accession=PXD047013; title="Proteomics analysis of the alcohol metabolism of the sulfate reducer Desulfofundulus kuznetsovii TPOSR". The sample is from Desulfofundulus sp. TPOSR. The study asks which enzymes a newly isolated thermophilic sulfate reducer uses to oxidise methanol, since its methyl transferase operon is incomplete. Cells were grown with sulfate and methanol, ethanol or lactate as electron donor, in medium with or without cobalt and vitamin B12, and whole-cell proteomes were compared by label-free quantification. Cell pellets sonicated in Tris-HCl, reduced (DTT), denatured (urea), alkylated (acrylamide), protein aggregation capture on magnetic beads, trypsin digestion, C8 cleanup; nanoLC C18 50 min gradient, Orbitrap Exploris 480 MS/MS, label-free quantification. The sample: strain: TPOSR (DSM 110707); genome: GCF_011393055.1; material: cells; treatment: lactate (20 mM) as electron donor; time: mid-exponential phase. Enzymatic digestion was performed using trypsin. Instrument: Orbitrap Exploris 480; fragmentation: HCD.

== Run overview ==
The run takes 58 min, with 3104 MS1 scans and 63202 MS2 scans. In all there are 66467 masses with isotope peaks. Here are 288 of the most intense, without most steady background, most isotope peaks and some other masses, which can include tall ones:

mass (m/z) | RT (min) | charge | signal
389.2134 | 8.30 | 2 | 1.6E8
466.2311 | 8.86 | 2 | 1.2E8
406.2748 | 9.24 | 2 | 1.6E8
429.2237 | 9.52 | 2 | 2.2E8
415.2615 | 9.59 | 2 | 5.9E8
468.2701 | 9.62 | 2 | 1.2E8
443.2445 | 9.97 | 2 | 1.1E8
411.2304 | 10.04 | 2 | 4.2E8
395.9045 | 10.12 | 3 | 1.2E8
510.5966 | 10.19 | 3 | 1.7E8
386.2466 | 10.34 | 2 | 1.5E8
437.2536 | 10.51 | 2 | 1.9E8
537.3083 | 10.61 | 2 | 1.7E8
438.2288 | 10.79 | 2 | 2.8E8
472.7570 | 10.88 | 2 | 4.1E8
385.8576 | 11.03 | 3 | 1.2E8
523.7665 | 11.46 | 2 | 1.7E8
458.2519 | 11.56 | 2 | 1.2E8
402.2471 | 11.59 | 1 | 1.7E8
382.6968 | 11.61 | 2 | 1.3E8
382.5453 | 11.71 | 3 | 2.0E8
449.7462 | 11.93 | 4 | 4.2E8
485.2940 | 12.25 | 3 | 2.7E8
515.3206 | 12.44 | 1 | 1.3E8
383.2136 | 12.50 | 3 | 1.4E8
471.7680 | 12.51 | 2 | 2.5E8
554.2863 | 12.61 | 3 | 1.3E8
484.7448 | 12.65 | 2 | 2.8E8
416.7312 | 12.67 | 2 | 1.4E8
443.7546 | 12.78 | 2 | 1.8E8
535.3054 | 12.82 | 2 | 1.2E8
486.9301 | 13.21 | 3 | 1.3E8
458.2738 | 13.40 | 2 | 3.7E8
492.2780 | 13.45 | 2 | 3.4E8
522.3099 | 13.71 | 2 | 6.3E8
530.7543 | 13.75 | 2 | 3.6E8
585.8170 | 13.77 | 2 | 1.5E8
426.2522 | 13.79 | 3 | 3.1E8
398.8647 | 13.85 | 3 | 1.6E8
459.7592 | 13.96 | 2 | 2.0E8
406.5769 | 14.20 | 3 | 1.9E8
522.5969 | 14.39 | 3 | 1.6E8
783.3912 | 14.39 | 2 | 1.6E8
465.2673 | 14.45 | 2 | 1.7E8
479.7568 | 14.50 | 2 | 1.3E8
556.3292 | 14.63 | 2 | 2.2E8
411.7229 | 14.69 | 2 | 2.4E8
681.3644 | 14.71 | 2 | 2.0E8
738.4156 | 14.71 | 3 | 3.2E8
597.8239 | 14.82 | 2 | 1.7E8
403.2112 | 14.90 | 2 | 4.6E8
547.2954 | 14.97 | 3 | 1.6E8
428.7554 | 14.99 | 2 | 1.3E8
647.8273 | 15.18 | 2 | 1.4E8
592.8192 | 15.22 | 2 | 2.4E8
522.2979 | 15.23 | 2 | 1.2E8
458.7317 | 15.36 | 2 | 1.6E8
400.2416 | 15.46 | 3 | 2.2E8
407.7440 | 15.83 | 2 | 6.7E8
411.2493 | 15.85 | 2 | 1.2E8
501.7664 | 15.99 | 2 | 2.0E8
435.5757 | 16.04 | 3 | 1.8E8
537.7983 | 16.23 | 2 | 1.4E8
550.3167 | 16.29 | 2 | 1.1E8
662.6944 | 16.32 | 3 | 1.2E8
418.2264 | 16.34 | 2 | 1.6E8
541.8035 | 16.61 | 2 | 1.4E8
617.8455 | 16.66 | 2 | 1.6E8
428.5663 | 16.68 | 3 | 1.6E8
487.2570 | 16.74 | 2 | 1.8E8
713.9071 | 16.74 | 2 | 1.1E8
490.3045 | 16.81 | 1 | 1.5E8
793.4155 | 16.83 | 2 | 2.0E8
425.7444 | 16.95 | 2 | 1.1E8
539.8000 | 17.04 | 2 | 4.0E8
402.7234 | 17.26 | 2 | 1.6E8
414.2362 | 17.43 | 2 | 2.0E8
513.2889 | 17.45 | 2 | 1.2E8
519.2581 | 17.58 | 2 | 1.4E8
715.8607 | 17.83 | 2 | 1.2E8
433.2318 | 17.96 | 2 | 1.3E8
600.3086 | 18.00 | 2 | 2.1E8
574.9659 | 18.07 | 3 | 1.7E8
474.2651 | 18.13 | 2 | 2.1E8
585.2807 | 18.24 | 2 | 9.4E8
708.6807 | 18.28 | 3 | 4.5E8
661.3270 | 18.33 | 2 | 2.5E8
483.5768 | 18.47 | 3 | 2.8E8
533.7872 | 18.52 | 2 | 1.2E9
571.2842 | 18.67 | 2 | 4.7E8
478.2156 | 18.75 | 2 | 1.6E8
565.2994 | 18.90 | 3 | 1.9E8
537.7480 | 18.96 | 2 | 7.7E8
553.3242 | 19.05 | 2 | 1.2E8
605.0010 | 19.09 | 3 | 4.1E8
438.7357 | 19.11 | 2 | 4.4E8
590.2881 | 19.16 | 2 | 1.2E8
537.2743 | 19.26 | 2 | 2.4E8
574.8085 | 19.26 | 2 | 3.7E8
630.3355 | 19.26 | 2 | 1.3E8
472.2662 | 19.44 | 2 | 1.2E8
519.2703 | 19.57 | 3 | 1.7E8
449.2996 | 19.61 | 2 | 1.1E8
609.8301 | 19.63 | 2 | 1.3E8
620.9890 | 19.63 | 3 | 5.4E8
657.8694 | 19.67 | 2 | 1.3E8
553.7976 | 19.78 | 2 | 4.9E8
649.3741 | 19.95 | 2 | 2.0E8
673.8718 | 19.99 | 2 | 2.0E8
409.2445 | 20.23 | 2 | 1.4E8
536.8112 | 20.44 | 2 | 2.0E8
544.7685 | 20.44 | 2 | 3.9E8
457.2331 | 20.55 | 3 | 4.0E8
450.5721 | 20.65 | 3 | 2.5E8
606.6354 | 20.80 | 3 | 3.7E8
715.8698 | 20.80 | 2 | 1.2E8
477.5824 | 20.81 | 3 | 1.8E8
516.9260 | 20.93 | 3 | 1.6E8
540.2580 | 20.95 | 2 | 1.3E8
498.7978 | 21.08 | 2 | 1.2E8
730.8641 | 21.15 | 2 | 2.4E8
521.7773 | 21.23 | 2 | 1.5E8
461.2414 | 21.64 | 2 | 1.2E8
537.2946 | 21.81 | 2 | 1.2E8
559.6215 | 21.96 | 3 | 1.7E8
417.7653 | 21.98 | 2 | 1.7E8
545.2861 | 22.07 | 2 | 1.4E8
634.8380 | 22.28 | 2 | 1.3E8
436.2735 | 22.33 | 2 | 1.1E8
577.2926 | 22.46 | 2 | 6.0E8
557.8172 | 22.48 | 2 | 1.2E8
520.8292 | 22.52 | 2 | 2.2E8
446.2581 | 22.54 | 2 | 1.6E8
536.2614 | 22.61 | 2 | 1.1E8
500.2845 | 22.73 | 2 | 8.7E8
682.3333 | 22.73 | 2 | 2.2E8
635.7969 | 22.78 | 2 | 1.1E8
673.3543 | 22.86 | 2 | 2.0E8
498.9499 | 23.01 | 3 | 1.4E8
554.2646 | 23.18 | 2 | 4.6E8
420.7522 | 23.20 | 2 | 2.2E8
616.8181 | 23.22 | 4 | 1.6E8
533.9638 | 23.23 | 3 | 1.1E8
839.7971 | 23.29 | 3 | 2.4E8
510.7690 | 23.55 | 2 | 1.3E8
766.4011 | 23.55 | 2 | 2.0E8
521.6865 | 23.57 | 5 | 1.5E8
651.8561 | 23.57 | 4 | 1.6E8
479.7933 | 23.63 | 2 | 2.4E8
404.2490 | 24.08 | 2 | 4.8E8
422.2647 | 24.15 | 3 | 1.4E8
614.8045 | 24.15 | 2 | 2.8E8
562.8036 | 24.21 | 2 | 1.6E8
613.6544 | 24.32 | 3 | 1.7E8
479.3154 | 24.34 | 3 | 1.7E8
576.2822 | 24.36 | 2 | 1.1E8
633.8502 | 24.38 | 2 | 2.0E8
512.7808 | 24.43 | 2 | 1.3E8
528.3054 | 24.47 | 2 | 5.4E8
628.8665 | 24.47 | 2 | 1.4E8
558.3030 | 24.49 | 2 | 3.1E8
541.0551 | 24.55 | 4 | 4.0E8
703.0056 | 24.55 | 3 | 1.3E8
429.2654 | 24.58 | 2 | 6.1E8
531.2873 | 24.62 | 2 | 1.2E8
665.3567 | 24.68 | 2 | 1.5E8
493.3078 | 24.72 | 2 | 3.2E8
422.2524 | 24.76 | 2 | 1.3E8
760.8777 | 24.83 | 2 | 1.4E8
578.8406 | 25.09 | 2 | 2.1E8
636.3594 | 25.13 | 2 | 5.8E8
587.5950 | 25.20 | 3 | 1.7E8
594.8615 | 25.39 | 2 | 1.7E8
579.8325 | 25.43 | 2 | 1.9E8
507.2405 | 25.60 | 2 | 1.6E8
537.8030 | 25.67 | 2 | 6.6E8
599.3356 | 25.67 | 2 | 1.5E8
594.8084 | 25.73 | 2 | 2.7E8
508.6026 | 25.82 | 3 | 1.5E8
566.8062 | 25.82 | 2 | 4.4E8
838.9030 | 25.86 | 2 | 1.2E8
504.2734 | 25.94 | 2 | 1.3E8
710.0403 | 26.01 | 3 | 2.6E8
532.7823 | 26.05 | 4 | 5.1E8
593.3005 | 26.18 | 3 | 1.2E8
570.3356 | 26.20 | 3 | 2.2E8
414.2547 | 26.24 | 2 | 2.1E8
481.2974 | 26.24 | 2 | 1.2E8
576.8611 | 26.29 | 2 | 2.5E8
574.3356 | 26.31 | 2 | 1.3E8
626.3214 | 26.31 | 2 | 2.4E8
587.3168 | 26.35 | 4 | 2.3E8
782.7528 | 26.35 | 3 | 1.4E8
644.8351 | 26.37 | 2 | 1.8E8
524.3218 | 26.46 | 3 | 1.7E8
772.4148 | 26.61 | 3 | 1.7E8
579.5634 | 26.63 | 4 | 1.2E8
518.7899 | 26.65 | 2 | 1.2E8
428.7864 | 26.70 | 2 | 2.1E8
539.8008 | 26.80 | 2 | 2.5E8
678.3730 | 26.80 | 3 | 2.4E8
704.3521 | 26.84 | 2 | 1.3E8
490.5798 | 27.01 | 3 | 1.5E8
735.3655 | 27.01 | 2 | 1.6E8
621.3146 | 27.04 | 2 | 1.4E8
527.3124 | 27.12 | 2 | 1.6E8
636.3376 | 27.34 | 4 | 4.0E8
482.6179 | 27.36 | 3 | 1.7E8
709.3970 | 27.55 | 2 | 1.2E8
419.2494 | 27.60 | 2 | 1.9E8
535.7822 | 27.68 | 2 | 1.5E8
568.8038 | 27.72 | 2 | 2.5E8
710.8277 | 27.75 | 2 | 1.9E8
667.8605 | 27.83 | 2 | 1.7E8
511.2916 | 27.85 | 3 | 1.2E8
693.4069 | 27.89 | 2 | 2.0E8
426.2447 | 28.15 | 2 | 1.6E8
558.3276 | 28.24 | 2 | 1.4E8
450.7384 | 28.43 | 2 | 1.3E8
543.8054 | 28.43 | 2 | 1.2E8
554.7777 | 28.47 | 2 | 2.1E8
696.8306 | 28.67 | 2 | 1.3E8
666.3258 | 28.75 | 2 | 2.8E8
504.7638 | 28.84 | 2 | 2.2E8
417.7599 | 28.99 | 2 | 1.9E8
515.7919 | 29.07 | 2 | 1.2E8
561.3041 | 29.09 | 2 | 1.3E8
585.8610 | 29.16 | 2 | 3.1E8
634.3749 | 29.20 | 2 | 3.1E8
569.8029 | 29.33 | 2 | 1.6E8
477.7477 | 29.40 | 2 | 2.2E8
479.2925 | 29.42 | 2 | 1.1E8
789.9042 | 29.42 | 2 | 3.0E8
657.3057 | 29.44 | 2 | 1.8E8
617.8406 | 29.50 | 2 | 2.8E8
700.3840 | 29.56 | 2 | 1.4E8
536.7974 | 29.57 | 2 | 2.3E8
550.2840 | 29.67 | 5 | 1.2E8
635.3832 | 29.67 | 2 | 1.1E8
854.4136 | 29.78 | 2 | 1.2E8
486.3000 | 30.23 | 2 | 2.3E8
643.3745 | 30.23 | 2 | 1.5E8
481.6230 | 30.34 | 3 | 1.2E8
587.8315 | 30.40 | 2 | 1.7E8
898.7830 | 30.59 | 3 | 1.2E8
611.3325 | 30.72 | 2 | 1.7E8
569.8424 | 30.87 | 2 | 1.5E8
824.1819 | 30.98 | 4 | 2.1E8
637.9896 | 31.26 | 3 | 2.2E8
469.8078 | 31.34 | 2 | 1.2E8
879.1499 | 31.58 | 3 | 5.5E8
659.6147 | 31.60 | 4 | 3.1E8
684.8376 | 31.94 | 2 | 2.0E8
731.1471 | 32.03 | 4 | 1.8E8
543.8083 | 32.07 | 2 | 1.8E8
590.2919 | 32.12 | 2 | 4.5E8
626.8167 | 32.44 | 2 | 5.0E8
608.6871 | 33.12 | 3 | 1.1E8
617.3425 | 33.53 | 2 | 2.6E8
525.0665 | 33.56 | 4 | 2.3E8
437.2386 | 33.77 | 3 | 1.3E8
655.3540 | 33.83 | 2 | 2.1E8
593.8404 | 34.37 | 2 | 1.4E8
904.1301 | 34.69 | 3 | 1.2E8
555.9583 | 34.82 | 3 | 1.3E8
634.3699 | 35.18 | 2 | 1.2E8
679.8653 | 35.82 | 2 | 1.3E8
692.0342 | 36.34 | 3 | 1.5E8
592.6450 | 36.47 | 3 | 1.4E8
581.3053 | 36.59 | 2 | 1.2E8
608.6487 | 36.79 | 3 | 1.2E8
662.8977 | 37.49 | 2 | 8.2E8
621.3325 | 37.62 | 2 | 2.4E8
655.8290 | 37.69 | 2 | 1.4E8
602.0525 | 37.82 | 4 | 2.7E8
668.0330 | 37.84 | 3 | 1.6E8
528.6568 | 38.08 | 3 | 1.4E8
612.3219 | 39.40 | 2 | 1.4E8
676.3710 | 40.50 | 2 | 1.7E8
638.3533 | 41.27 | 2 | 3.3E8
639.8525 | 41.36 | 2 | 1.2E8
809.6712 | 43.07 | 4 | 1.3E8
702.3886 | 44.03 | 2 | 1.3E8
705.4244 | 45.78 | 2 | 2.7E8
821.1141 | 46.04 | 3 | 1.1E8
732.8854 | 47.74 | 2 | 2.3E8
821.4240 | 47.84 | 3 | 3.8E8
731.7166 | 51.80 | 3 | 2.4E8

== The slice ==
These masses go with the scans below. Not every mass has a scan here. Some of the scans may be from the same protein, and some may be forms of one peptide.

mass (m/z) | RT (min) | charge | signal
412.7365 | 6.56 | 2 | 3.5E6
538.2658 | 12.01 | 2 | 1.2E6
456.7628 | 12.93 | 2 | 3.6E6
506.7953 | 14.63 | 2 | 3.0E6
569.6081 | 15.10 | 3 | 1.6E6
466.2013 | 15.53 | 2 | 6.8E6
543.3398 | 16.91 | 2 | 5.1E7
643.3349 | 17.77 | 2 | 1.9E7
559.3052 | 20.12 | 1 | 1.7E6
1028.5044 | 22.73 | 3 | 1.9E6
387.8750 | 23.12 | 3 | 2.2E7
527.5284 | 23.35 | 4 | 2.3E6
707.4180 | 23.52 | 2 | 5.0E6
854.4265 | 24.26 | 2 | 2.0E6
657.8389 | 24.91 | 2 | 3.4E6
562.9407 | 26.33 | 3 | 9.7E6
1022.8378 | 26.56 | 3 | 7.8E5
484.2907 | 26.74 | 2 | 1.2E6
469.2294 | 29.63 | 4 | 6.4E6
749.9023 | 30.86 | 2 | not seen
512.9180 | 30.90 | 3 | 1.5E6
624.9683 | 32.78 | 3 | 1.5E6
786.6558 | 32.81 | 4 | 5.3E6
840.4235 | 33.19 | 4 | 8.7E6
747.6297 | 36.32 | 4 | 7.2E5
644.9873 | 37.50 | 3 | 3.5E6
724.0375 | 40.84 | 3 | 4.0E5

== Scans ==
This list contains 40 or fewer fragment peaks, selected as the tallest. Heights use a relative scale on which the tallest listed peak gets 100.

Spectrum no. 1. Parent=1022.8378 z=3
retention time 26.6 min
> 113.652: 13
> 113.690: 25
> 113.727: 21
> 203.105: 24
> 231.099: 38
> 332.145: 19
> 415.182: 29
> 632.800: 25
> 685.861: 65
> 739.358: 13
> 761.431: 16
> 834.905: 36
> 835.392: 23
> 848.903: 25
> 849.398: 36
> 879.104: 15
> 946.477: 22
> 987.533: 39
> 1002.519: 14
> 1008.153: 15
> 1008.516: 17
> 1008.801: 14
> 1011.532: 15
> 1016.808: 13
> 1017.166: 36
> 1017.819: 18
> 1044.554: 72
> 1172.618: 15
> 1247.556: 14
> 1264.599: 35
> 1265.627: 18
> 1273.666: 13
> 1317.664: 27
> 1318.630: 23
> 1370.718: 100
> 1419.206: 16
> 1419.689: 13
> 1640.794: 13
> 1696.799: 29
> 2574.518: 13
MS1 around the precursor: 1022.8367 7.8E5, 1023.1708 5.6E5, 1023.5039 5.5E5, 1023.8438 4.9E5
Candidate: TETTPYGRDPEKTGYPTQGPEMVAAITR (0.90)
From: 2-oxoglutarate ferredoxin oxidoreductase subunit beta (SAMN02745219_02101, A0A1M6HU90, Desulfofundulus thermosubterraneus)
Fragment assignments:
mz,ion
203.105,a2
231.099,b2
332.145,b3
415.182,b4-H2O
685.861,y13++
761.431,y7
848.903,b15++
849.398,b15++ M+1
987.533,y9
1017.166,prec-NH3+++
1044.554,y10
1172.618,y11
1247.556,b11
1273.666,y12
1317.664,y24++
1370.718,y13
1696.799,b15

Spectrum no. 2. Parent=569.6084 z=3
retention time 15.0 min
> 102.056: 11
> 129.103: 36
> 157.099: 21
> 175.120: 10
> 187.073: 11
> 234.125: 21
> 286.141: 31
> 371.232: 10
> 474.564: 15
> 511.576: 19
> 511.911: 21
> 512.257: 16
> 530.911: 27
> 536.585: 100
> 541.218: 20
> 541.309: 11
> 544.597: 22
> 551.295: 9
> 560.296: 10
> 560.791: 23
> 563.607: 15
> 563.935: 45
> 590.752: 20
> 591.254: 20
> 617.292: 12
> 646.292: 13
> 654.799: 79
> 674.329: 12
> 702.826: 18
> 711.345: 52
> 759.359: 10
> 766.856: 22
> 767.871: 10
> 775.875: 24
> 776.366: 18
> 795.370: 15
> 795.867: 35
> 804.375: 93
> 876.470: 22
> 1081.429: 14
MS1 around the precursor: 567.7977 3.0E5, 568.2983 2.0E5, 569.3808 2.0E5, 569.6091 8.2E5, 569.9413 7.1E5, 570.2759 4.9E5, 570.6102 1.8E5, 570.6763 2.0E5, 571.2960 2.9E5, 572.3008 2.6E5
Candidate: VGEIKVPGGQKEGEANG with a calcium ion in place of two protons (+37.947 Da); the site is not settled (0.40)
From: 2-oxoglutarate ferredoxin oxidoreductase subunit beta (SAMN02745219_02101, A0A1M6HU90, Desulfofundulus thermosubterraneus), if the peptide is right
Fragment assignments:
mz,ion
102.056,Imm-E
129.103,a2
157.099,b2
187.073,int GE
286.141,b3
371.232,int EIK
474.564,y14+++
536.585,y16+++
541.218,y11++
563.607,prec-H2O+++
563.935,prec-NH3+++
590.752,y12++
591.254,y12++ M+1
646.292,y13-NH3++
654.799,y13++
702.826,y14-NH3++
711.345,y14++
766.856,y15-H2O++
795.370,y16-H2O++
795.867,y16-NH3++
804.375,y16++
1081.429,y11

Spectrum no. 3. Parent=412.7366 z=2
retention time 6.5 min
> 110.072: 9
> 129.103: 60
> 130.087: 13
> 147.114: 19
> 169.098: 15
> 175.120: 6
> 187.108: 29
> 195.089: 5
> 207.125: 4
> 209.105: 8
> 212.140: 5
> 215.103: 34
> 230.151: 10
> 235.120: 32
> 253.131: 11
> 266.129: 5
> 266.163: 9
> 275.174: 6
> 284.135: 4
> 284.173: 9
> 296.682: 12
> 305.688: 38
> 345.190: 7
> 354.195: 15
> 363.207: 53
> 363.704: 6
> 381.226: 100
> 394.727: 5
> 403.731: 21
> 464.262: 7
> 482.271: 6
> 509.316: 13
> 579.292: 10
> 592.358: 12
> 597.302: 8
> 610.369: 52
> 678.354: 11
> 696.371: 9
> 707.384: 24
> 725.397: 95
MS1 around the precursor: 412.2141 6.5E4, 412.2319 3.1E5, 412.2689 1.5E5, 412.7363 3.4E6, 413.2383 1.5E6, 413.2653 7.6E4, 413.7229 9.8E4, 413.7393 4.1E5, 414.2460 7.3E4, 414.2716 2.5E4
Candidate: VDTKPHK (0.99)
From: 2-oxoglutarate ferredoxin oxidoreductase subunit beta (SAMN02745219_02101, A0A1M6HU90, Desulfofundulus thermosubterraneus)
Fragment assignments:
mz,ion
110.072,Imm-H
129.103,y1-H2O
130.087,y1-NH3
147.114,y1
187.108,a2
207.125,int PH-CO
212.140,int TK-H2O
215.103,b2
230.151,int TK
235.120,int PH
266.163,y2-H2O
284.173,y2
296.682,y5-H2O++
305.688,y5++
354.195,y6-H2O++
381.226,y3
403.731,prec-H2O++
464.262,int TKPH
509.316,y4
592.358,y5-H2O
610.369,y5
678.354,b6
707.384,y6-H2O
725.397,y6

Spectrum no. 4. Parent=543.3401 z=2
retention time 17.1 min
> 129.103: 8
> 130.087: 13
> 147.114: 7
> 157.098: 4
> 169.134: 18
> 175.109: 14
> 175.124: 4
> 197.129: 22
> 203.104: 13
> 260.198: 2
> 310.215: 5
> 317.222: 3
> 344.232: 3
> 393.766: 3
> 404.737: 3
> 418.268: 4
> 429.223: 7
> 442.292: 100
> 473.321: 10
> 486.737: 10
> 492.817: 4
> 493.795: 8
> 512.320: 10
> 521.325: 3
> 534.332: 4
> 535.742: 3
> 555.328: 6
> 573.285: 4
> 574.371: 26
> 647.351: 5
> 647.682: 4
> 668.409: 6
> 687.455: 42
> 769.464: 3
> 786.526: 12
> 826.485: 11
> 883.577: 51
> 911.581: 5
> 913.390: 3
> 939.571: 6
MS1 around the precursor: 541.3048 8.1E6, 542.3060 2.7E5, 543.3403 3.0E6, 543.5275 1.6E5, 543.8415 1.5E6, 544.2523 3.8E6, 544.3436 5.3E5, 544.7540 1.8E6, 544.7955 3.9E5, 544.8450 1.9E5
Candidate: not identified

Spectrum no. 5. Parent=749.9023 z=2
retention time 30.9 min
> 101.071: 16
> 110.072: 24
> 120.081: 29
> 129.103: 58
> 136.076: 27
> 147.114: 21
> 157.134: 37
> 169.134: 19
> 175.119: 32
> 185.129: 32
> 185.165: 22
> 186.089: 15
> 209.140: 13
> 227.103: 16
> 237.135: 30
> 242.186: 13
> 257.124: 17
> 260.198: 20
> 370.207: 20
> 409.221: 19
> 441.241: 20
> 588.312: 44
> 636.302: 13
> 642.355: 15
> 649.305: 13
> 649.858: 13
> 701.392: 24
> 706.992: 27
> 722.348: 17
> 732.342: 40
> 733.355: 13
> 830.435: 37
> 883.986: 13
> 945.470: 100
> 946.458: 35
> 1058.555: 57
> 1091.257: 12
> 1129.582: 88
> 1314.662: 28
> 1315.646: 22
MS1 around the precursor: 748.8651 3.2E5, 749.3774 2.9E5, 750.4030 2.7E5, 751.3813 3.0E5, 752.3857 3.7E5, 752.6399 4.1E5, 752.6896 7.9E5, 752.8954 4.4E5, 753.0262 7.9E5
Candidate: ALGQAIDELGIQDR (0.99)
From: 2-oxoglutarate ferredoxin oxidoreductase subunit beta (SAMN02745219_02101, A0A1M6HU90, Desulfofundulus thermosubterraneus)
Fragment assignments:
mz,ion
101.071,Imm-Q
157.134,a2
175.119,y1
185.129,b2
186.089,int GQ
257.124,int GQA
370.207,b4
441.241,b5
588.312,y5
701.392,y6
830.435,y7
945.470,y8
1058.555,y9
1129.582,y10
1314.662,y12

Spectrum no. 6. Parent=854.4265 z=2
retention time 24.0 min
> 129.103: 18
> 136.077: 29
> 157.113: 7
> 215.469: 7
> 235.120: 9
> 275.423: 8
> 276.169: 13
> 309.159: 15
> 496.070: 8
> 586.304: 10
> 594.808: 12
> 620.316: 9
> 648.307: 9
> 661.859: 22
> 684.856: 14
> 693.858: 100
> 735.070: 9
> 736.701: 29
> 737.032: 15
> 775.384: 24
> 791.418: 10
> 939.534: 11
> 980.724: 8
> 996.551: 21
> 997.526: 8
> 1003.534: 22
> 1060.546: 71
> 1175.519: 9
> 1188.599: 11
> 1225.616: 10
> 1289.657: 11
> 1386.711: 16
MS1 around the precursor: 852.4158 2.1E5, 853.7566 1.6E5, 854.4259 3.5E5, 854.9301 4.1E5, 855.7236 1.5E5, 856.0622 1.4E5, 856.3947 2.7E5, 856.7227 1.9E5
Candidate: TGYPTQGPEM(+15.99)VAAITR (0.90)
From: 2-oxoglutarate ferredoxin oxidoreductase subunit beta (SAMN02745219_02101, A0A1M6HU90, Desulfofundulus thermosubterraneus)
Fragment assignments:
mz,ion
136.077,Imm-Y
276.169,y2
586.304,y11-NH3++
594.808,y11++
648.307,b6
661.859,y13-CH4SO++
684.856,y13-H2O++
693.858,y13++
775.384,y14++
939.534,y9-CH4SO
996.551,y10-CH4SO
1003.534,y9
1060.546,y10
1188.599,y11
1289.657,y12
1386.711,y13

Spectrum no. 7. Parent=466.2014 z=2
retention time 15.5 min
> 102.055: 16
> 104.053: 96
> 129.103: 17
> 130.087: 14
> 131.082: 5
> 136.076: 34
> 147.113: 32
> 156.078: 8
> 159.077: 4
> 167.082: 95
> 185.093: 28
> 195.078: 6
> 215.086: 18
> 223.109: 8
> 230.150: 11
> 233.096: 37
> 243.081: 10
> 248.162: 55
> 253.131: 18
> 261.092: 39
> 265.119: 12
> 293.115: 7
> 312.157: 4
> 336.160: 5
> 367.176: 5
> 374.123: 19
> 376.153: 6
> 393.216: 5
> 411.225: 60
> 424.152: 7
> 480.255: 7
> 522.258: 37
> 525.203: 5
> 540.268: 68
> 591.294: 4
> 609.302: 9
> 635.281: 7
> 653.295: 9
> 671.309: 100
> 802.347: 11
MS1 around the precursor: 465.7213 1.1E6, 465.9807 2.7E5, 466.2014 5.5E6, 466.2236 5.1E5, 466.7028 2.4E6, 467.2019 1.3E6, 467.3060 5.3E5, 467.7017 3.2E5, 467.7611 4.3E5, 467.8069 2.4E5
Candidate: EMMEYTK (0.99)
From: Flagellin (SAMN02745219_02768, A0A1M6K292, Desulfofundulus thermosubterraneus)
Fragment assignments:
mz,ion
102.055,a1
104.053,Imm-M
129.103,y1-H2O
130.087,y1-NH3
136.076,Imm-Y
147.113,y1
230.150,y2-H2O
233.096,a2
243.081,b2-H2O
248.162,y2
261.092,b2
265.119,int YT
293.115,int EY
336.160,y5++
374.123,b3-H2O
393.216,y3-H2O
411.225,y3
522.258,y4-H2O
525.203,int MEYT
540.268,y4
653.295,y5-H2O
671.309,y5
802.347,y6

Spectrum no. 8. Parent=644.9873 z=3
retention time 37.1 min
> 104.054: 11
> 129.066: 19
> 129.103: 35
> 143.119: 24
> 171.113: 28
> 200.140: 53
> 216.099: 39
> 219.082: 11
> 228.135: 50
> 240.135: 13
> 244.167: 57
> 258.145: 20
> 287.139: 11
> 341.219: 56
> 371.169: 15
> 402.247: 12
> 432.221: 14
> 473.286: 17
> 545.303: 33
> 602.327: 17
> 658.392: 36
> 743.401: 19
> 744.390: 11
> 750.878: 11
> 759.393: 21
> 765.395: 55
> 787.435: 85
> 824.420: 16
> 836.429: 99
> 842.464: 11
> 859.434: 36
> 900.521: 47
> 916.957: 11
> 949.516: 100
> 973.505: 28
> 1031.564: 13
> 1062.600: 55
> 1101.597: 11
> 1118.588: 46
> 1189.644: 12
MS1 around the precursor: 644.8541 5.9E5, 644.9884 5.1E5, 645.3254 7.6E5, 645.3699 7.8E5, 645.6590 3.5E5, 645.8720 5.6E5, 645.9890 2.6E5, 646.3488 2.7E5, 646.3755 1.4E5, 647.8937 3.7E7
Candidate: TNAEETWKMVEQELPK (0.99)
From: 2-oxoglutarate ferredoxin oxidoreductase subunit beta (SAMN02745219_02101, A0A1M6HU90, Desulfofundulus thermosubterraneus)
Fragment assignments:
mz,ion
104.054,Imm-M
129.103,y1-H2O
216.099,b2
244.167,y2
287.139,b3
743.401,y6
750.878,y12-NH3++
759.393,y12++
842.464,y7
859.434,y14++
973.505,y8
1101.597,y9
Apparently also in the isolation window: NLLLAYEAGLGR, charge 2, m/z 645.37; its peaks: b2 228.135, b3 341.219, y4 402.247, y5 473.286, y6 602.327, y7 765.395, y8 836.429, y9 949.516, y10 1062.600

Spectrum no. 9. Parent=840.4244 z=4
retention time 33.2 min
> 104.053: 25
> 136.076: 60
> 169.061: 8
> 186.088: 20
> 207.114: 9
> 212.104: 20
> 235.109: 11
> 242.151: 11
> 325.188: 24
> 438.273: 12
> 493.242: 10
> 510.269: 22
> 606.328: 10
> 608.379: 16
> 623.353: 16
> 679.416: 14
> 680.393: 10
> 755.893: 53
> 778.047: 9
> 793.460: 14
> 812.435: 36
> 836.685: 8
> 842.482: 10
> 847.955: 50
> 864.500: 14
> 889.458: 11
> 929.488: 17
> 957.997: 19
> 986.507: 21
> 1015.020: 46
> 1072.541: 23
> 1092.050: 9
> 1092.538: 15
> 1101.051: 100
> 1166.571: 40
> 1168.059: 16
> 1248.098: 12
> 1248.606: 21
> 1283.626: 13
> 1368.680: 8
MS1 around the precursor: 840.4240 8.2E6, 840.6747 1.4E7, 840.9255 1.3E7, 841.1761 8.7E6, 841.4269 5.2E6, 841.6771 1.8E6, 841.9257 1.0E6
Candidate: ANPNLIGIAYMGDGGGYAIGSQH(+15.99)LVNAAARNEK (0.90)
From: 2-oxoglutarate ferredoxin oxidoreductase subunit beta (SAMN02745219_02101, A0A1M6HU90, Desulfofundulus thermosubterraneus)
Fragment assignments:
mz,ion
104.053,Imm-M
136.076,Imm-Y
169.061,b2-NH3
186.088,b2
207.114,int AY-CO
212.104,int NP
235.109,int AY
242.151,int GIA
325.188,int PNL
438.273,int PNLI
493.242,b5-NH3
510.269,b5
606.328,b6-NH3
608.379,int PNLIGI
623.353,b6
755.893,y14++
778.047,y23+++
793.460,b8
812.435,y15++
847.955,y16++
864.500,b9
929.488,y17++
957.997,y18++
986.507,y19++
1015.020,y20++
1072.541,y21++
1092.050,y22-H2O++
1092.538,y22-NH3++
1101.051,y22++
1166.571,y23++
1248.098,y24++
1248.606,y24++ M+1
1283.626,y25++
1368.680,y27++

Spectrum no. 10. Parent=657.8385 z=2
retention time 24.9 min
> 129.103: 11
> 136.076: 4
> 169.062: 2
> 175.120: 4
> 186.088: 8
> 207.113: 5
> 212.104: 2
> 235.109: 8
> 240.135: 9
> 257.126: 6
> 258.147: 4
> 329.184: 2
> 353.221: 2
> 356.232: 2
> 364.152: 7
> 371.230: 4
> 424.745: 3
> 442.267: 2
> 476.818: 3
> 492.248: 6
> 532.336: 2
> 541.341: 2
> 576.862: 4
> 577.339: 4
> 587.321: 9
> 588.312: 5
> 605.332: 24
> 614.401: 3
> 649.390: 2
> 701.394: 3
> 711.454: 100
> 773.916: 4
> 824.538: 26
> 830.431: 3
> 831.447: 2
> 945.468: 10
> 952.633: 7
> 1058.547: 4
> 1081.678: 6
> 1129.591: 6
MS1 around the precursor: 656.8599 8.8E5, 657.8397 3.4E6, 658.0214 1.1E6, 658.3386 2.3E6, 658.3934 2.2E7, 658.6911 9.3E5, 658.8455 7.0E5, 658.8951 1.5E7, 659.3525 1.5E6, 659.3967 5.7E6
Against scan 5, this peptide measures about 184.13 Da lighter. The peaks in common include that scan's y1, y5, y6, y8, y9 and y10.
Candidate: GQAIDELGIQDR (0.99)
From: 2-oxoglutarate ferredoxin oxidoreductase subunit beta (SAMN02745219_02101, A0A1M6HU90, Desulfofundulus thermosubterraneus)
Fragment assignments:
mz,ion
169.062,b2-NH3
175.120,y1
186.088,b2
257.126,b3
588.312,y5
701.394,y6
945.468,y8
1058.547,y9
1129.591,y10

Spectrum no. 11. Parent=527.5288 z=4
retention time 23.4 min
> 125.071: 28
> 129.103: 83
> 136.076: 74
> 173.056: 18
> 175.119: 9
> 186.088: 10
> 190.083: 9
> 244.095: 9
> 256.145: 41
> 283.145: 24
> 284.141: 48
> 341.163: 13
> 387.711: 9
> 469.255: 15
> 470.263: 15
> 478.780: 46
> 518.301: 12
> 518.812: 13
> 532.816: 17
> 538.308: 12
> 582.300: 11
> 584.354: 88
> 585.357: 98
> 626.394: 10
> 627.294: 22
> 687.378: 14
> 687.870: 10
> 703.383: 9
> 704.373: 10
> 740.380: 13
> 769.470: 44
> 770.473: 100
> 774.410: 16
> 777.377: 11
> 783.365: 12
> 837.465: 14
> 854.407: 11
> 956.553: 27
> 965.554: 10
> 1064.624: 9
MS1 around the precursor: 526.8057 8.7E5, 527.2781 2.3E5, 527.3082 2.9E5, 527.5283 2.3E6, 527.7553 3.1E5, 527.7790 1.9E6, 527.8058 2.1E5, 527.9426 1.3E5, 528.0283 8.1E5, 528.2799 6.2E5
Candidate: YFKVGEIKVPGGQKEGEANG (0.90)
From: 2-oxoglutarate ferredoxin oxidoreductase subunit beta (SAMN02745219_02101, A0A1M6HU90, Desulfofundulus thermosubterraneus)
Fragment assignments:
mz,ion
136.076,Imm-Y
173.056,y2-NH3
190.083,y2
244.095,y3-NH3
283.145,a2
532.816,b9++
538.308,b4
837.465,b7
965.554,b8
1064.624,b9

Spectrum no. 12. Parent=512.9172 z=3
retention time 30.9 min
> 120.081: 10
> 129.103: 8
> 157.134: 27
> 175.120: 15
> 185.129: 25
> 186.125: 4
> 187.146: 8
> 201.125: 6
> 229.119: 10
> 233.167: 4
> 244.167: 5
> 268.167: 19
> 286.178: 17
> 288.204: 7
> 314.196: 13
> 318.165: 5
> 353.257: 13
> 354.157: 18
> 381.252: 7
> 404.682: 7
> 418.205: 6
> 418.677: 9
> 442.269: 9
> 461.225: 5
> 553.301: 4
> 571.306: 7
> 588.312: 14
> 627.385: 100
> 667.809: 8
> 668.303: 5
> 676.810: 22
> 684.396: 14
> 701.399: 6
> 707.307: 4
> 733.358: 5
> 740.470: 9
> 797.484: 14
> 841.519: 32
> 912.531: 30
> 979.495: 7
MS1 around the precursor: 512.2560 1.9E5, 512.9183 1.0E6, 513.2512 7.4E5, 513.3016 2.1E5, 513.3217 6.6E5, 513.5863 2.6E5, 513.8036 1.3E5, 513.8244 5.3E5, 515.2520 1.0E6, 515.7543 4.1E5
Relative to scan 5, the neutral mass is about 37.94 Da heavier. Shared peaks include that scan's b2, y1, y5 and y6.
Candidate: ALGQAIDELGIQDR plus a calcium ion in place of two protons (+37.947 Da), site not determined (0.90)
From: 2-oxoglutarate ferredoxin oxidoreductase subunit beta (SAMN02745219_02101, A0A1M6HU90, Desulfofundulus thermosubterraneus)
Fragment assignments:
mz,ion
157.134,a2
175.120,y1
185.129,b2
418.205,y3
588.312,y5
667.809,y12-H2O++
668.303,y12-NH3++
676.810,y12++
701.399,y6
707.307,b7
733.358,y13++

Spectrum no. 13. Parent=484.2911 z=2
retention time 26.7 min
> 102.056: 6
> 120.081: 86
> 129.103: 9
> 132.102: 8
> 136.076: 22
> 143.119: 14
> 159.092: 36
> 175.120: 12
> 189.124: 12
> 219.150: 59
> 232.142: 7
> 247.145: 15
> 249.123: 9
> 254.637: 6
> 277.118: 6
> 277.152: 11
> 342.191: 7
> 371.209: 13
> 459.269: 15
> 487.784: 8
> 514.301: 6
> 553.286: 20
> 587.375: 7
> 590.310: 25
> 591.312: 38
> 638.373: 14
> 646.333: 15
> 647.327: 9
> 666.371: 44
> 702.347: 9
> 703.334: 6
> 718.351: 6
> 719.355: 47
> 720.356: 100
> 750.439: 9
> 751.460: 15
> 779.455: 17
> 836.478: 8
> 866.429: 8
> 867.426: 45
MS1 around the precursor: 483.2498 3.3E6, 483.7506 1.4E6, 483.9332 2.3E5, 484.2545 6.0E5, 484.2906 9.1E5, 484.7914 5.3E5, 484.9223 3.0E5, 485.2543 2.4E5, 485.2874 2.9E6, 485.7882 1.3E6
Candidate: RANPNLIGI (0.85)
From: 2-oxoglutarate ferredoxin oxidoreductase subunit beta (SAMN02745219_02101, A0A1M6HU90, Desulfofundulus thermosubterraneus)
Fragment assignments:
mz,ion
132.102,y1
189.124,y2
342.191,b3
553.286,b5
638.373,a6
666.371,b6
751.460,a7
779.455,b7
836.478,b8

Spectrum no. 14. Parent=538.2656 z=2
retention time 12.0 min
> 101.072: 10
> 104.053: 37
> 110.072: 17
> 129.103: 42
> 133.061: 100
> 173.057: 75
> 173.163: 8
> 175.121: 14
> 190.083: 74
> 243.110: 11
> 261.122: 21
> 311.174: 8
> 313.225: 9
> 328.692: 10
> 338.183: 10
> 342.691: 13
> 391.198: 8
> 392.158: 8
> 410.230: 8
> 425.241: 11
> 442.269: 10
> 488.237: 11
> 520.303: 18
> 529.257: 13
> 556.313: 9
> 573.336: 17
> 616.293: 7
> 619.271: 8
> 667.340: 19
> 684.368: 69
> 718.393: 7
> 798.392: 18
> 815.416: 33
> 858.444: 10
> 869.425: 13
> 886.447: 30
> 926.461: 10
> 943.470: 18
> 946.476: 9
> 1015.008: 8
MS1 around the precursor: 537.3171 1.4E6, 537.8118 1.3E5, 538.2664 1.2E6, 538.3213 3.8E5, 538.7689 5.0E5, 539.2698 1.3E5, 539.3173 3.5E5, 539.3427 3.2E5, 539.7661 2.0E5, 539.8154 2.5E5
Candidate: KALENQMAGN (0.99)
From: 2-oxoglutarate ferredoxin oxidoreductase subunit beta (SAMN02745219_02101, A0A1M6HU90, Desulfofundulus thermosubterraneus)
Fragment assignments:
mz,ion
101.072,Imm-Q
104.053,Imm-M
133.061,y1
173.057,y2-NH3
190.083,y2
243.110,y3-H2O
261.122,y3
313.225,b3
342.691,b6++
392.158,y4
425.241,b4-NH3
442.269,b4
529.257,prec-H2O++
556.313,b5
667.340,b6-NH3
684.368,b6
798.392,b7-NH3
815.416,b7
869.425,b8-NH3
886.447,b8
926.461,b9-NH3
943.470,b9

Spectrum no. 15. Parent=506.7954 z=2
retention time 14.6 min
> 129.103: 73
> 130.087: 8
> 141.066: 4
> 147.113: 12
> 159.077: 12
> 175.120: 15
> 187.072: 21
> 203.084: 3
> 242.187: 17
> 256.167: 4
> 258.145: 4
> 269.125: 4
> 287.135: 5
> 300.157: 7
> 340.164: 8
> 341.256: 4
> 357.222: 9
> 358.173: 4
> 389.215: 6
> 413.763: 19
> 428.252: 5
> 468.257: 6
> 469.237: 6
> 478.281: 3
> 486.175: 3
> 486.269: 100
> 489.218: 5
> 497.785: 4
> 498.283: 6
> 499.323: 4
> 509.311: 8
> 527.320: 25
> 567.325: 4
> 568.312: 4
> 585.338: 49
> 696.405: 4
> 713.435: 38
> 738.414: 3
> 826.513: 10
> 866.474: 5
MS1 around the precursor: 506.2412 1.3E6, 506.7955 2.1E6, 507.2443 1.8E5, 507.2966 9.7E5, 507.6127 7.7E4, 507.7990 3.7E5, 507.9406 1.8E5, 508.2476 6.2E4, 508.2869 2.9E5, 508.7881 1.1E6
Candidate: GEIKVPGGQK (0.99)
From: 2-oxoglutarate ferredoxin oxidoreductase subunit beta (SAMN02745219_02101, A0A1M6HU90, Desulfofundulus thermosubterraneus)
Fragment assignments:
mz,ion
129.103,y1-H2O
130.087,y1-NH3
147.113,y1
159.077,a2
187.072,b2
242.187,int IK
258.145,y2-NH3
300.157,b3
340.164,int PGGQ
341.256,int IKV
357.222,y7++
389.215,y4
413.763,y8++
428.252,b4
478.281,y9++
486.269,y5
497.785,prec-H2O++
498.283,prec-NH3++
499.323,a5
509.311,b5-H2O
527.320,b5
568.312,y6-NH3
585.338,y6
696.405,y7-NH3
713.435,y7
738.414,b8
826.513,y8
866.474,b9

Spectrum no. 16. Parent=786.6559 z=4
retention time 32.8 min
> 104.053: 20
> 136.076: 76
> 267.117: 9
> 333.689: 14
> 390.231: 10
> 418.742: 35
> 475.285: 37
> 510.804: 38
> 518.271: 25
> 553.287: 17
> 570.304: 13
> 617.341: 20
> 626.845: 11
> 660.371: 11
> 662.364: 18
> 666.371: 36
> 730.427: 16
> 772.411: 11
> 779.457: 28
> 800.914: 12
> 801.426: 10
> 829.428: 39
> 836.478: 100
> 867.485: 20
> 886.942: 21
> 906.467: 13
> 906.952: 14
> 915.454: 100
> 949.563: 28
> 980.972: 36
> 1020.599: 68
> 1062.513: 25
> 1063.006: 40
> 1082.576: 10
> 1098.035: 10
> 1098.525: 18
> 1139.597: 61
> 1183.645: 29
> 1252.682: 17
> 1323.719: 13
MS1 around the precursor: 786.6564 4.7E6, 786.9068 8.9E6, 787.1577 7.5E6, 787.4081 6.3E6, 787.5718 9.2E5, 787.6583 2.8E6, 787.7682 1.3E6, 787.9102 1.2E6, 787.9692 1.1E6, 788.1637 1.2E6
Against scan 13, this peptide measures about 2176.03 Da heavier. Shared peaks include that scan's b5, b6, b7 and b8.
Candidate: RANPNLIGIAYMGDGGGYAIGSQH(+15.99)LVNAAAR (0.99)
From: 2-oxoglutarate ferredoxin oxidoreductase subunit beta (SAMN02745219_02101, A0A1M6HU90, Desulfofundulus thermosubterraneus)
Fragment assignments:
mz,ion
104.053,Imm-M
136.076,Imm-Y
333.689,b6++
390.231,b7++
418.742,b8++
475.285,b9++
510.804,b10++
553.287,b5
570.304,y11++
626.845,y12++
662.364,y13++
666.371,b6
772.411,y15++
779.457,b7
829.428,y17++
836.478,b8
867.485,y8
886.942,y18++
915.454,y19++
949.563,b9
980.972,y20++
1020.599,b10
1062.513,y21++
1063.006,y21++ M+1
1082.576,y10
1139.597,y11
1252.682,y12
1323.719,y13

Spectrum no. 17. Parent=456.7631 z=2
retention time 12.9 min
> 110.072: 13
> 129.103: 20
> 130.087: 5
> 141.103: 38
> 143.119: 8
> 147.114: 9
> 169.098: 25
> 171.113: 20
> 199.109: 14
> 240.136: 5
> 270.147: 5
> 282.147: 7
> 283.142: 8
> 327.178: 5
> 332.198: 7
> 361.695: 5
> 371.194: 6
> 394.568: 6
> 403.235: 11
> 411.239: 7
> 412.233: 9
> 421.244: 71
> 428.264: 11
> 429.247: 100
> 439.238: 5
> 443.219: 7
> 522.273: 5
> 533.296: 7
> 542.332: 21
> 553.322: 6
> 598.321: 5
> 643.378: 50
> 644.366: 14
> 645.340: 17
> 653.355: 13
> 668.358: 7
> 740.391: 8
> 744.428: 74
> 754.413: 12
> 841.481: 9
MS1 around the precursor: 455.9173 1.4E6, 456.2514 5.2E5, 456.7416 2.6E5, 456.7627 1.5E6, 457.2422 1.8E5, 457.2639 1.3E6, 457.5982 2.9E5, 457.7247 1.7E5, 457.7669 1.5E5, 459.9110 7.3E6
Candidate: APTTLPGQK (0.99)
From: 2-oxoglutarate ferredoxin oxidoreductase subunit beta (SAMN02745219_02101, A0A1M6HU90, Desulfofundulus thermosubterraneus)
Fragment assignments:
mz,ion
129.103,y1-H2O
130.087,y1-NH3
141.103,a2
147.114,y1
169.098,b2
171.113,int PT-CO
199.109,int PT
270.147,b3
283.142,int PGQ
371.194,b4
411.239,y4-H2O
421.244,y8++
429.247,y4
542.332,y5
643.378,y6
744.428,y7
841.481,y8

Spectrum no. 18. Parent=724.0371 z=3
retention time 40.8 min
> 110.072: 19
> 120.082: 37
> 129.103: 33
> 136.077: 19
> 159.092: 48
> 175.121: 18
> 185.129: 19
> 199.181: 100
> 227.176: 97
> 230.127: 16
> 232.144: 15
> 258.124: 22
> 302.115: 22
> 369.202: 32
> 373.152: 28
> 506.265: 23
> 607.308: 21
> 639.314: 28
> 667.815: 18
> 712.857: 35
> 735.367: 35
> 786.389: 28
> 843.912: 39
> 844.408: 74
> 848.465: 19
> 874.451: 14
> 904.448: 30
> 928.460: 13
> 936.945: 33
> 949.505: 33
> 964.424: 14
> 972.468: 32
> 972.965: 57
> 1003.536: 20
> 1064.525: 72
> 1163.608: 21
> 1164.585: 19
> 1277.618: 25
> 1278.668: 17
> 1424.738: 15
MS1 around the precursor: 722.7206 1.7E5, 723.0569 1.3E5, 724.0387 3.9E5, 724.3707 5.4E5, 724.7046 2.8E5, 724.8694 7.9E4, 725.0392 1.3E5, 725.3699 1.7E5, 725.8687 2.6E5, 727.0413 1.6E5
Candidate: LLAWDFFNVDTIQTHHGR (0.99)
From: 2-oxoglutarate ferredoxin oxidoreductase subunit beta (SAMN02745219_02101, A0A1M6HU90, Desulfofundulus thermosubterraneus)
Fragment assignments:
mz,ion
110.072,Imm-H
120.082,Imm-F
159.092,Imm-W
175.121,y1
185.129,int LA
199.181,a2
227.176,b2
232.144,y2
258.124,int AW
302.115,int WD
369.202,y3
373.152,int AWD
506.265,y4
607.308,y5
639.314,y11++
712.857,y12++
735.367,y6
786.389,y13++
843.912,y14++
844.408,y14++ M+1
848.465,y7
936.945,y15++
949.505,y8
972.468,y16++
972.965,y16++ M+1
1064.525,y9
1163.608,y10
1277.618,y11
1424.738,y12

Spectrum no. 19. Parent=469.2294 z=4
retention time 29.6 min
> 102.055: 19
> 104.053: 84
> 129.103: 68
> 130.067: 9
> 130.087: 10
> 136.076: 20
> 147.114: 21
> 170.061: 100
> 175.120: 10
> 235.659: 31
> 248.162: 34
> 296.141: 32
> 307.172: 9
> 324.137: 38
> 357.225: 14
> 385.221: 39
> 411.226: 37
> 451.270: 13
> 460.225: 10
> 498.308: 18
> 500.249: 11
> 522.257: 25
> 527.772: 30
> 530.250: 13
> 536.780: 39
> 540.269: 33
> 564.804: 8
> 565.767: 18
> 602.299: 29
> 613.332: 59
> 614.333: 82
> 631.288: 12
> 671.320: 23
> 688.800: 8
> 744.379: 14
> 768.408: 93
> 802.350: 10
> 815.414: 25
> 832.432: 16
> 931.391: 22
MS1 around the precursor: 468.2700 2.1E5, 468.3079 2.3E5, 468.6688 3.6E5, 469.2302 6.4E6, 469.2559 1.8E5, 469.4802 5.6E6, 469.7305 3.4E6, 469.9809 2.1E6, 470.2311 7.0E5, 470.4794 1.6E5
Candidate: no confident match

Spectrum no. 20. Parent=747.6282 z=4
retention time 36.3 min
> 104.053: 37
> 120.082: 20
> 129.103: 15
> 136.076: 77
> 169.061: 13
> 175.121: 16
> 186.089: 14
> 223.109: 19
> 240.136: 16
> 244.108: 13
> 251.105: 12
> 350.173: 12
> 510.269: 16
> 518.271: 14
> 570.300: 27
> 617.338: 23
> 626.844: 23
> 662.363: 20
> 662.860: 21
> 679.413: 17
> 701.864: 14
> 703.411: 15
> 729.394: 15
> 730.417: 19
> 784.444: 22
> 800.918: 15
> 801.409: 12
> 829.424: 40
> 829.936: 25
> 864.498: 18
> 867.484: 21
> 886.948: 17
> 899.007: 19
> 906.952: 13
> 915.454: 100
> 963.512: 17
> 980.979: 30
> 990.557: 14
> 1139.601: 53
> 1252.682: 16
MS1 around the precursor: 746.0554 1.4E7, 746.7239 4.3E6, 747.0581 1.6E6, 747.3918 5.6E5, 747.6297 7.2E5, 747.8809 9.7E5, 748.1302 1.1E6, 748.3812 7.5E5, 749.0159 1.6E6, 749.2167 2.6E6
Candidate: unidentified

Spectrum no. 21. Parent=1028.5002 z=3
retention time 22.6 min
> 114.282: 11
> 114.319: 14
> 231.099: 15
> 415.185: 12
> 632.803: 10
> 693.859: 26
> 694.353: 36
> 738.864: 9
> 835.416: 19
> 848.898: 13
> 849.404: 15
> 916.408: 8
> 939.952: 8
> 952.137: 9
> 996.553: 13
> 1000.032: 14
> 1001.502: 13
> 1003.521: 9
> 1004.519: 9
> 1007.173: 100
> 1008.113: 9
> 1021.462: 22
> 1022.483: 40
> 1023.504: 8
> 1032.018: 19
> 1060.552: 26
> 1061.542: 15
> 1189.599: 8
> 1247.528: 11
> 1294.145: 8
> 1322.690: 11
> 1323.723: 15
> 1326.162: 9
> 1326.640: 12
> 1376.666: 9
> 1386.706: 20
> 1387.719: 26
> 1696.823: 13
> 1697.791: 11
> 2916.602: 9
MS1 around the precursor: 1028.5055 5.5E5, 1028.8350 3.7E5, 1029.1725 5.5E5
Compared with scan 1, this peptide measures about 16.99 Da heavier. Shared peaks include that scan's b2, b15 and b15++. Moved by the same mass, divided by the ion's charge: that scan's y11 to 1189.599, y13 to 1387.719, y13++ to 694.353, y24++ to 1326.162.
Candidate: TETTPYGRDPEKTGYPTQ(+0.98)GPEM(+15.99)VAAITR (0.70)
From: 2-oxoglutarate ferredoxin oxidoreductase subunit beta (SAMN02745219_02101, A0A1M6HU90, Desulfofundulus thermosubterraneus), if the peptide is right
Fragment assignments:
mz,ion
231.099,b2
415.185,b4-H2O
694.353,y13++
738.864,b13++
848.898,b15++
849.404,b15++ M+1
996.553,y10-CH4SO
1003.521,y9
1004.519,y9 M+1
1007.173,prec-CH4SO+++
1021.462,b9
1022.483,prec-H2O+++
1023.504,y19-NH3++
1032.018,y19++
1060.552,y10
1189.599,y11
1294.145,y24-CH4SO++
1326.162,y24++
1376.666,y25++
1387.719,y13
1696.823,b15

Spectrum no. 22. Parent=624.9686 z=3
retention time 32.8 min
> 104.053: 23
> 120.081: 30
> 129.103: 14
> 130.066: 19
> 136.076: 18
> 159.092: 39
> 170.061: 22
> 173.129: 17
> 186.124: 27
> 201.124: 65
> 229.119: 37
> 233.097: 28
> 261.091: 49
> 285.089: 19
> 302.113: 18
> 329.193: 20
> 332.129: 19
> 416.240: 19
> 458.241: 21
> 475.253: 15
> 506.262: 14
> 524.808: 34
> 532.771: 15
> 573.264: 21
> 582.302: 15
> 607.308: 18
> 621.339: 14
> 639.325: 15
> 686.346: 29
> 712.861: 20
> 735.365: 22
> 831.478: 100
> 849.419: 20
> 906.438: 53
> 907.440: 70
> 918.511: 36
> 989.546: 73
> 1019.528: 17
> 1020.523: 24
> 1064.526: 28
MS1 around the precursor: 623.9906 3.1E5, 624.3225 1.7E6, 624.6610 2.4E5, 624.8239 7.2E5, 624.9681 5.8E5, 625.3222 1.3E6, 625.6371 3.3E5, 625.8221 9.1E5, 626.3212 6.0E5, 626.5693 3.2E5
Against scan 18, this peptide measures about 297.21 Da lighter. Shared peaks include scan 18's y4, y5, y6, y9, y11++ and y12++.
Candidate: WDFFNVDTIQTHHGR (0.99)
From: 2-oxoglutarate ferredoxin oxidoreductase subunit beta (SAMN02745219_02101, A0A1M6HU90, Desulfofundulus thermosubterraneus)
Fragment assignments:
mz,ion
120.081,Imm-F
159.092,Imm-W
302.113,b2
475.253,y8++
506.262,y4
532.771,y9++
582.302,y10++
607.308,y5
639.325,y11++
712.861,y12++
735.365,y6
1064.526,y9

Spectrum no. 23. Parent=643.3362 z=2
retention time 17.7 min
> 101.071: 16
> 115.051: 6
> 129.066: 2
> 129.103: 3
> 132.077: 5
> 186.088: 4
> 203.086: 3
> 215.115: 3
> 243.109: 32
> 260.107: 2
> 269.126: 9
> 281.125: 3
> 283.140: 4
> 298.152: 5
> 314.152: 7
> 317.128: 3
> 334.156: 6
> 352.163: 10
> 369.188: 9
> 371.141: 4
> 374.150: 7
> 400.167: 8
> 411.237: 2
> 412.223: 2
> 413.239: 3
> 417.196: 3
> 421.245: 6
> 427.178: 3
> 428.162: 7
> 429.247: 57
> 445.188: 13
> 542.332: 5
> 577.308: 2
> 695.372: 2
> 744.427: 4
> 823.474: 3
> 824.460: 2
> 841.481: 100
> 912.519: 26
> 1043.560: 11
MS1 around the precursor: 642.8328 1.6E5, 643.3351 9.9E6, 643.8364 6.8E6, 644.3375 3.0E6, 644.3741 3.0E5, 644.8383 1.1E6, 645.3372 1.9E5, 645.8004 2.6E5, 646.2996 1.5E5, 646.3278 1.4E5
Compared with scan 17, the neutral mass is about 373.15 Da heavier. The peaks in common include that scan's y4, y5, y7, y8 and y8++.
Candidate: GGQMAPTTLPGQK (0.99)
From: 2-oxoglutarate ferredoxin oxidoreductase subunit beta (SAMN02745219_02101, A0A1M6HU90, Desulfofundulus thermosubterraneus)
Fragment assignments:
mz,ion
101.071,Imm-Q
115.051,b2
129.103,y1-H2O
186.088,int GQ
203.086,int MA
215.115,a3
243.109,b3
260.107,int QM
283.140,int PGQ
317.128,int GQM
374.150,b4
411.237,y4-H2O
412.223,y4-NH3
413.239,int PTTL
417.196,a5
421.245,y8++
427.178,b5-H2O
428.162,b5-NH3
429.247,y4
445.188,b5
542.332,y5
577.308,y11-H2O++
744.427,y7
823.474,y8-H2O
824.460,y8-NH3
841.481,y8
912.519,y9
1043.560,y10

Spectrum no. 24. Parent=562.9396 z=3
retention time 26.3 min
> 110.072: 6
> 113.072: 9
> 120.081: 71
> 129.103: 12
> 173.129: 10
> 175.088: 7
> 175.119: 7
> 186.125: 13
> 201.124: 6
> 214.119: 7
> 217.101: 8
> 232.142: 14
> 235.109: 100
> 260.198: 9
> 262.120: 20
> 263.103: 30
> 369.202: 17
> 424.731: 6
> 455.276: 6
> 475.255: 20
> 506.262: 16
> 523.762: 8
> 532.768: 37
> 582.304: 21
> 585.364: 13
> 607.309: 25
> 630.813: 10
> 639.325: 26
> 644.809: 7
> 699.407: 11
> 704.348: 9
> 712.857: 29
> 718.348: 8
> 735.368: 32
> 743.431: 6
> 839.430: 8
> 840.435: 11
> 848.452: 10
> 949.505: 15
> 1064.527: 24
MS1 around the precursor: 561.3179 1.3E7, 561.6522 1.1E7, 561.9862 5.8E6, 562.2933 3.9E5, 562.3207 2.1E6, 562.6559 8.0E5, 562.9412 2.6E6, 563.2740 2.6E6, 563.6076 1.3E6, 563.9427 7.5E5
Compared with scan 22, the neutral mass is about 186.09 Da lighter. Shared peaks include that scan's y5, y6, y8++, y9, y9++, y10++, y11++ and y12++.
Candidate: DFFNVDTIQTHHGR (0.99)
From: 2-oxoglutarate ferredoxin oxidoreductase subunit beta (SAMN02745219_02101, A0A1M6HU90, Desulfofundulus thermosubterraneus)
Fragment assignments:
mz,ion
110.072,Imm-H
120.081,Imm-F
175.119,y1
186.125,int NV-CO
214.119,int NV
232.142,y2
235.109,a2
262.120,int FN
263.103,b2
369.202,y3
424.731,y7++
475.255,y8++
506.262,y4
523.762,y9-H2O++
532.768,y9++
582.304,y10++
607.309,y5
630.813,y11-NH3++
639.325,y11++
704.348,y12-NH3++
712.857,y12++
718.348,y6-NH3
735.368,y6
848.452,y7
949.505,y8
1064.527,y9

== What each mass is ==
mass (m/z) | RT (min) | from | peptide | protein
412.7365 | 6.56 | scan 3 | VDTKPHK | 2-oxoglutarate ferredoxin oxidoreductase subunit beta (A0A1M6HU90)
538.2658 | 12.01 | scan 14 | KALENQMAGN | 2-oxoglutarate ferredoxin oxidoreductase subunit beta (A0A1M6HU90)
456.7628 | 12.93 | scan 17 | APTTLPGQK | 2-oxoglutarate ferredoxin oxidoreductase subunit beta (A0A1M6HU90)
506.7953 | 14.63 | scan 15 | GEIKVPGGQK | 2-oxoglutarate ferredoxin oxidoreductase subunit beta (A0A1M6HU90)
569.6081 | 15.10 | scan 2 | VGEIKVPGGQKEGEANG, carrying a calcium ion in place of two protons (+37.947 Da) at an undetermined site (only a guess) | 2-oxoglutarate ferredoxin oxidoreductase subunit beta (A0A1M6HU90), if the peptide is right
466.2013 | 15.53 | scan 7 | EMMEYTK | Flagellin (A0A1M6K292)
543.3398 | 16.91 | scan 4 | unassigned | -
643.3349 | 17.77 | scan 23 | GGQMAPTTLPGQK | 2-oxoglutarate ferredoxin oxidoreductase subunit beta (A0A1M6HU90)
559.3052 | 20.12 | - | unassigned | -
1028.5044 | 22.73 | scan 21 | TETTPYGRDPEKTGYPTQ(+0.98)GPEM(+15.99)VAAITR (uncertain) | 2-oxoglutarate ferredoxin oxidoreductase subunit beta (A0A1M6HU90), if the peptide is right
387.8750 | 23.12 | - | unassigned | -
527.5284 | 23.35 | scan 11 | YFKVGEIKVPGGQKEGEANG | 2-oxoglutarate ferredoxin oxidoreductase subunit beta (A0A1M6HU90)
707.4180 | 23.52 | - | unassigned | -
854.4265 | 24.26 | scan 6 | TGYPTQGPEM(+15.99)VAAITR | 2-oxoglutarate ferredoxin oxidoreductase subunit beta (A0A1M6HU90)
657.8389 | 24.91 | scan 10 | GQAIDELGIQDR | 2-oxoglutarate ferredoxin oxidoreductase subunit beta (A0A1M6HU90)
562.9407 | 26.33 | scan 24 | DFFNVDTIQTHHGR | 2-oxoglutarate ferredoxin oxidoreductase subunit beta (A0A1M6HU90)
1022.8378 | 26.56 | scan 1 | TETTPYGRDPEKTGYPTQGPEMVAAITR | 2-oxoglutarate ferredoxin oxidoreductase subunit beta (A0A1M6HU90)
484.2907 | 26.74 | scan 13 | RANPNLIGI | 2-oxoglutarate ferredoxin oxidoreductase subunit beta (A0A1M6HU90)
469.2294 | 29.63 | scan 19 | unassigned | -
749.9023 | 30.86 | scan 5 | ALGQAIDELGIQDR | 2-oxoglutarate ferredoxin oxidoreductase subunit beta (A0A1M6HU90)
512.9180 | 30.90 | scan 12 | ALGQAIDELGIQDR with a calcium ion in place of two protons (+37.947 Da) (unlocalised) | 2-oxoglutarate ferredoxin oxidoreductase subunit beta (A0A1M6HU90)
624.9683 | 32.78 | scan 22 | WDFFNVDTIQTHHGR | 2-oxoglutarate ferredoxin oxidoreductase subunit beta (A0A1M6HU90)
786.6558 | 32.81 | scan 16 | RANPNLIGIAYMGDGGGYAIGSQH(+15.99)LVNAAAR | 2-oxoglutarate ferredoxin oxidoreductase subunit beta (A0A1M6HU90)
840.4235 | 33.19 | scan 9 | ANPNLIGIAYMGDGGGYAIGSQH(+15.99)LVNAAARNEK | 2-oxoglutarate ferredoxin oxidoreductase subunit beta (A0A1M6HU90)
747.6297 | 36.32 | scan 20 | unassigned | -
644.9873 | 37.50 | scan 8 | TNAEETWKMVEQELPK | 2-oxoglutarate ferredoxin oxidoreductase subunit beta (A0A1M6HU90)
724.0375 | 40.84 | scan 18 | LLAWDFFNVDTIQTHHGR | 2-oxoglutarate ferredoxin oxidoreductase subunit beta (A0A1M6HU90)

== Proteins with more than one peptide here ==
- Scans 1, 3, 5, 6, 8, 9, 10, 11, 12, 13, 14, 15, 16, 17, 18, 22, 23 and 24: 17 peptides of 2-oxoglutarate ferredoxin oxidoreductase subunit beta (SAMN02745219_02101, A0A1M6HU90, Desulfofundulus thermosubterraneus). These scans cover residues 13-19, 32-45, 56-73, 83-116, 131-171, 193-202 and 219-254 of its 254 residues. Scans 2 and 21 may belong here too.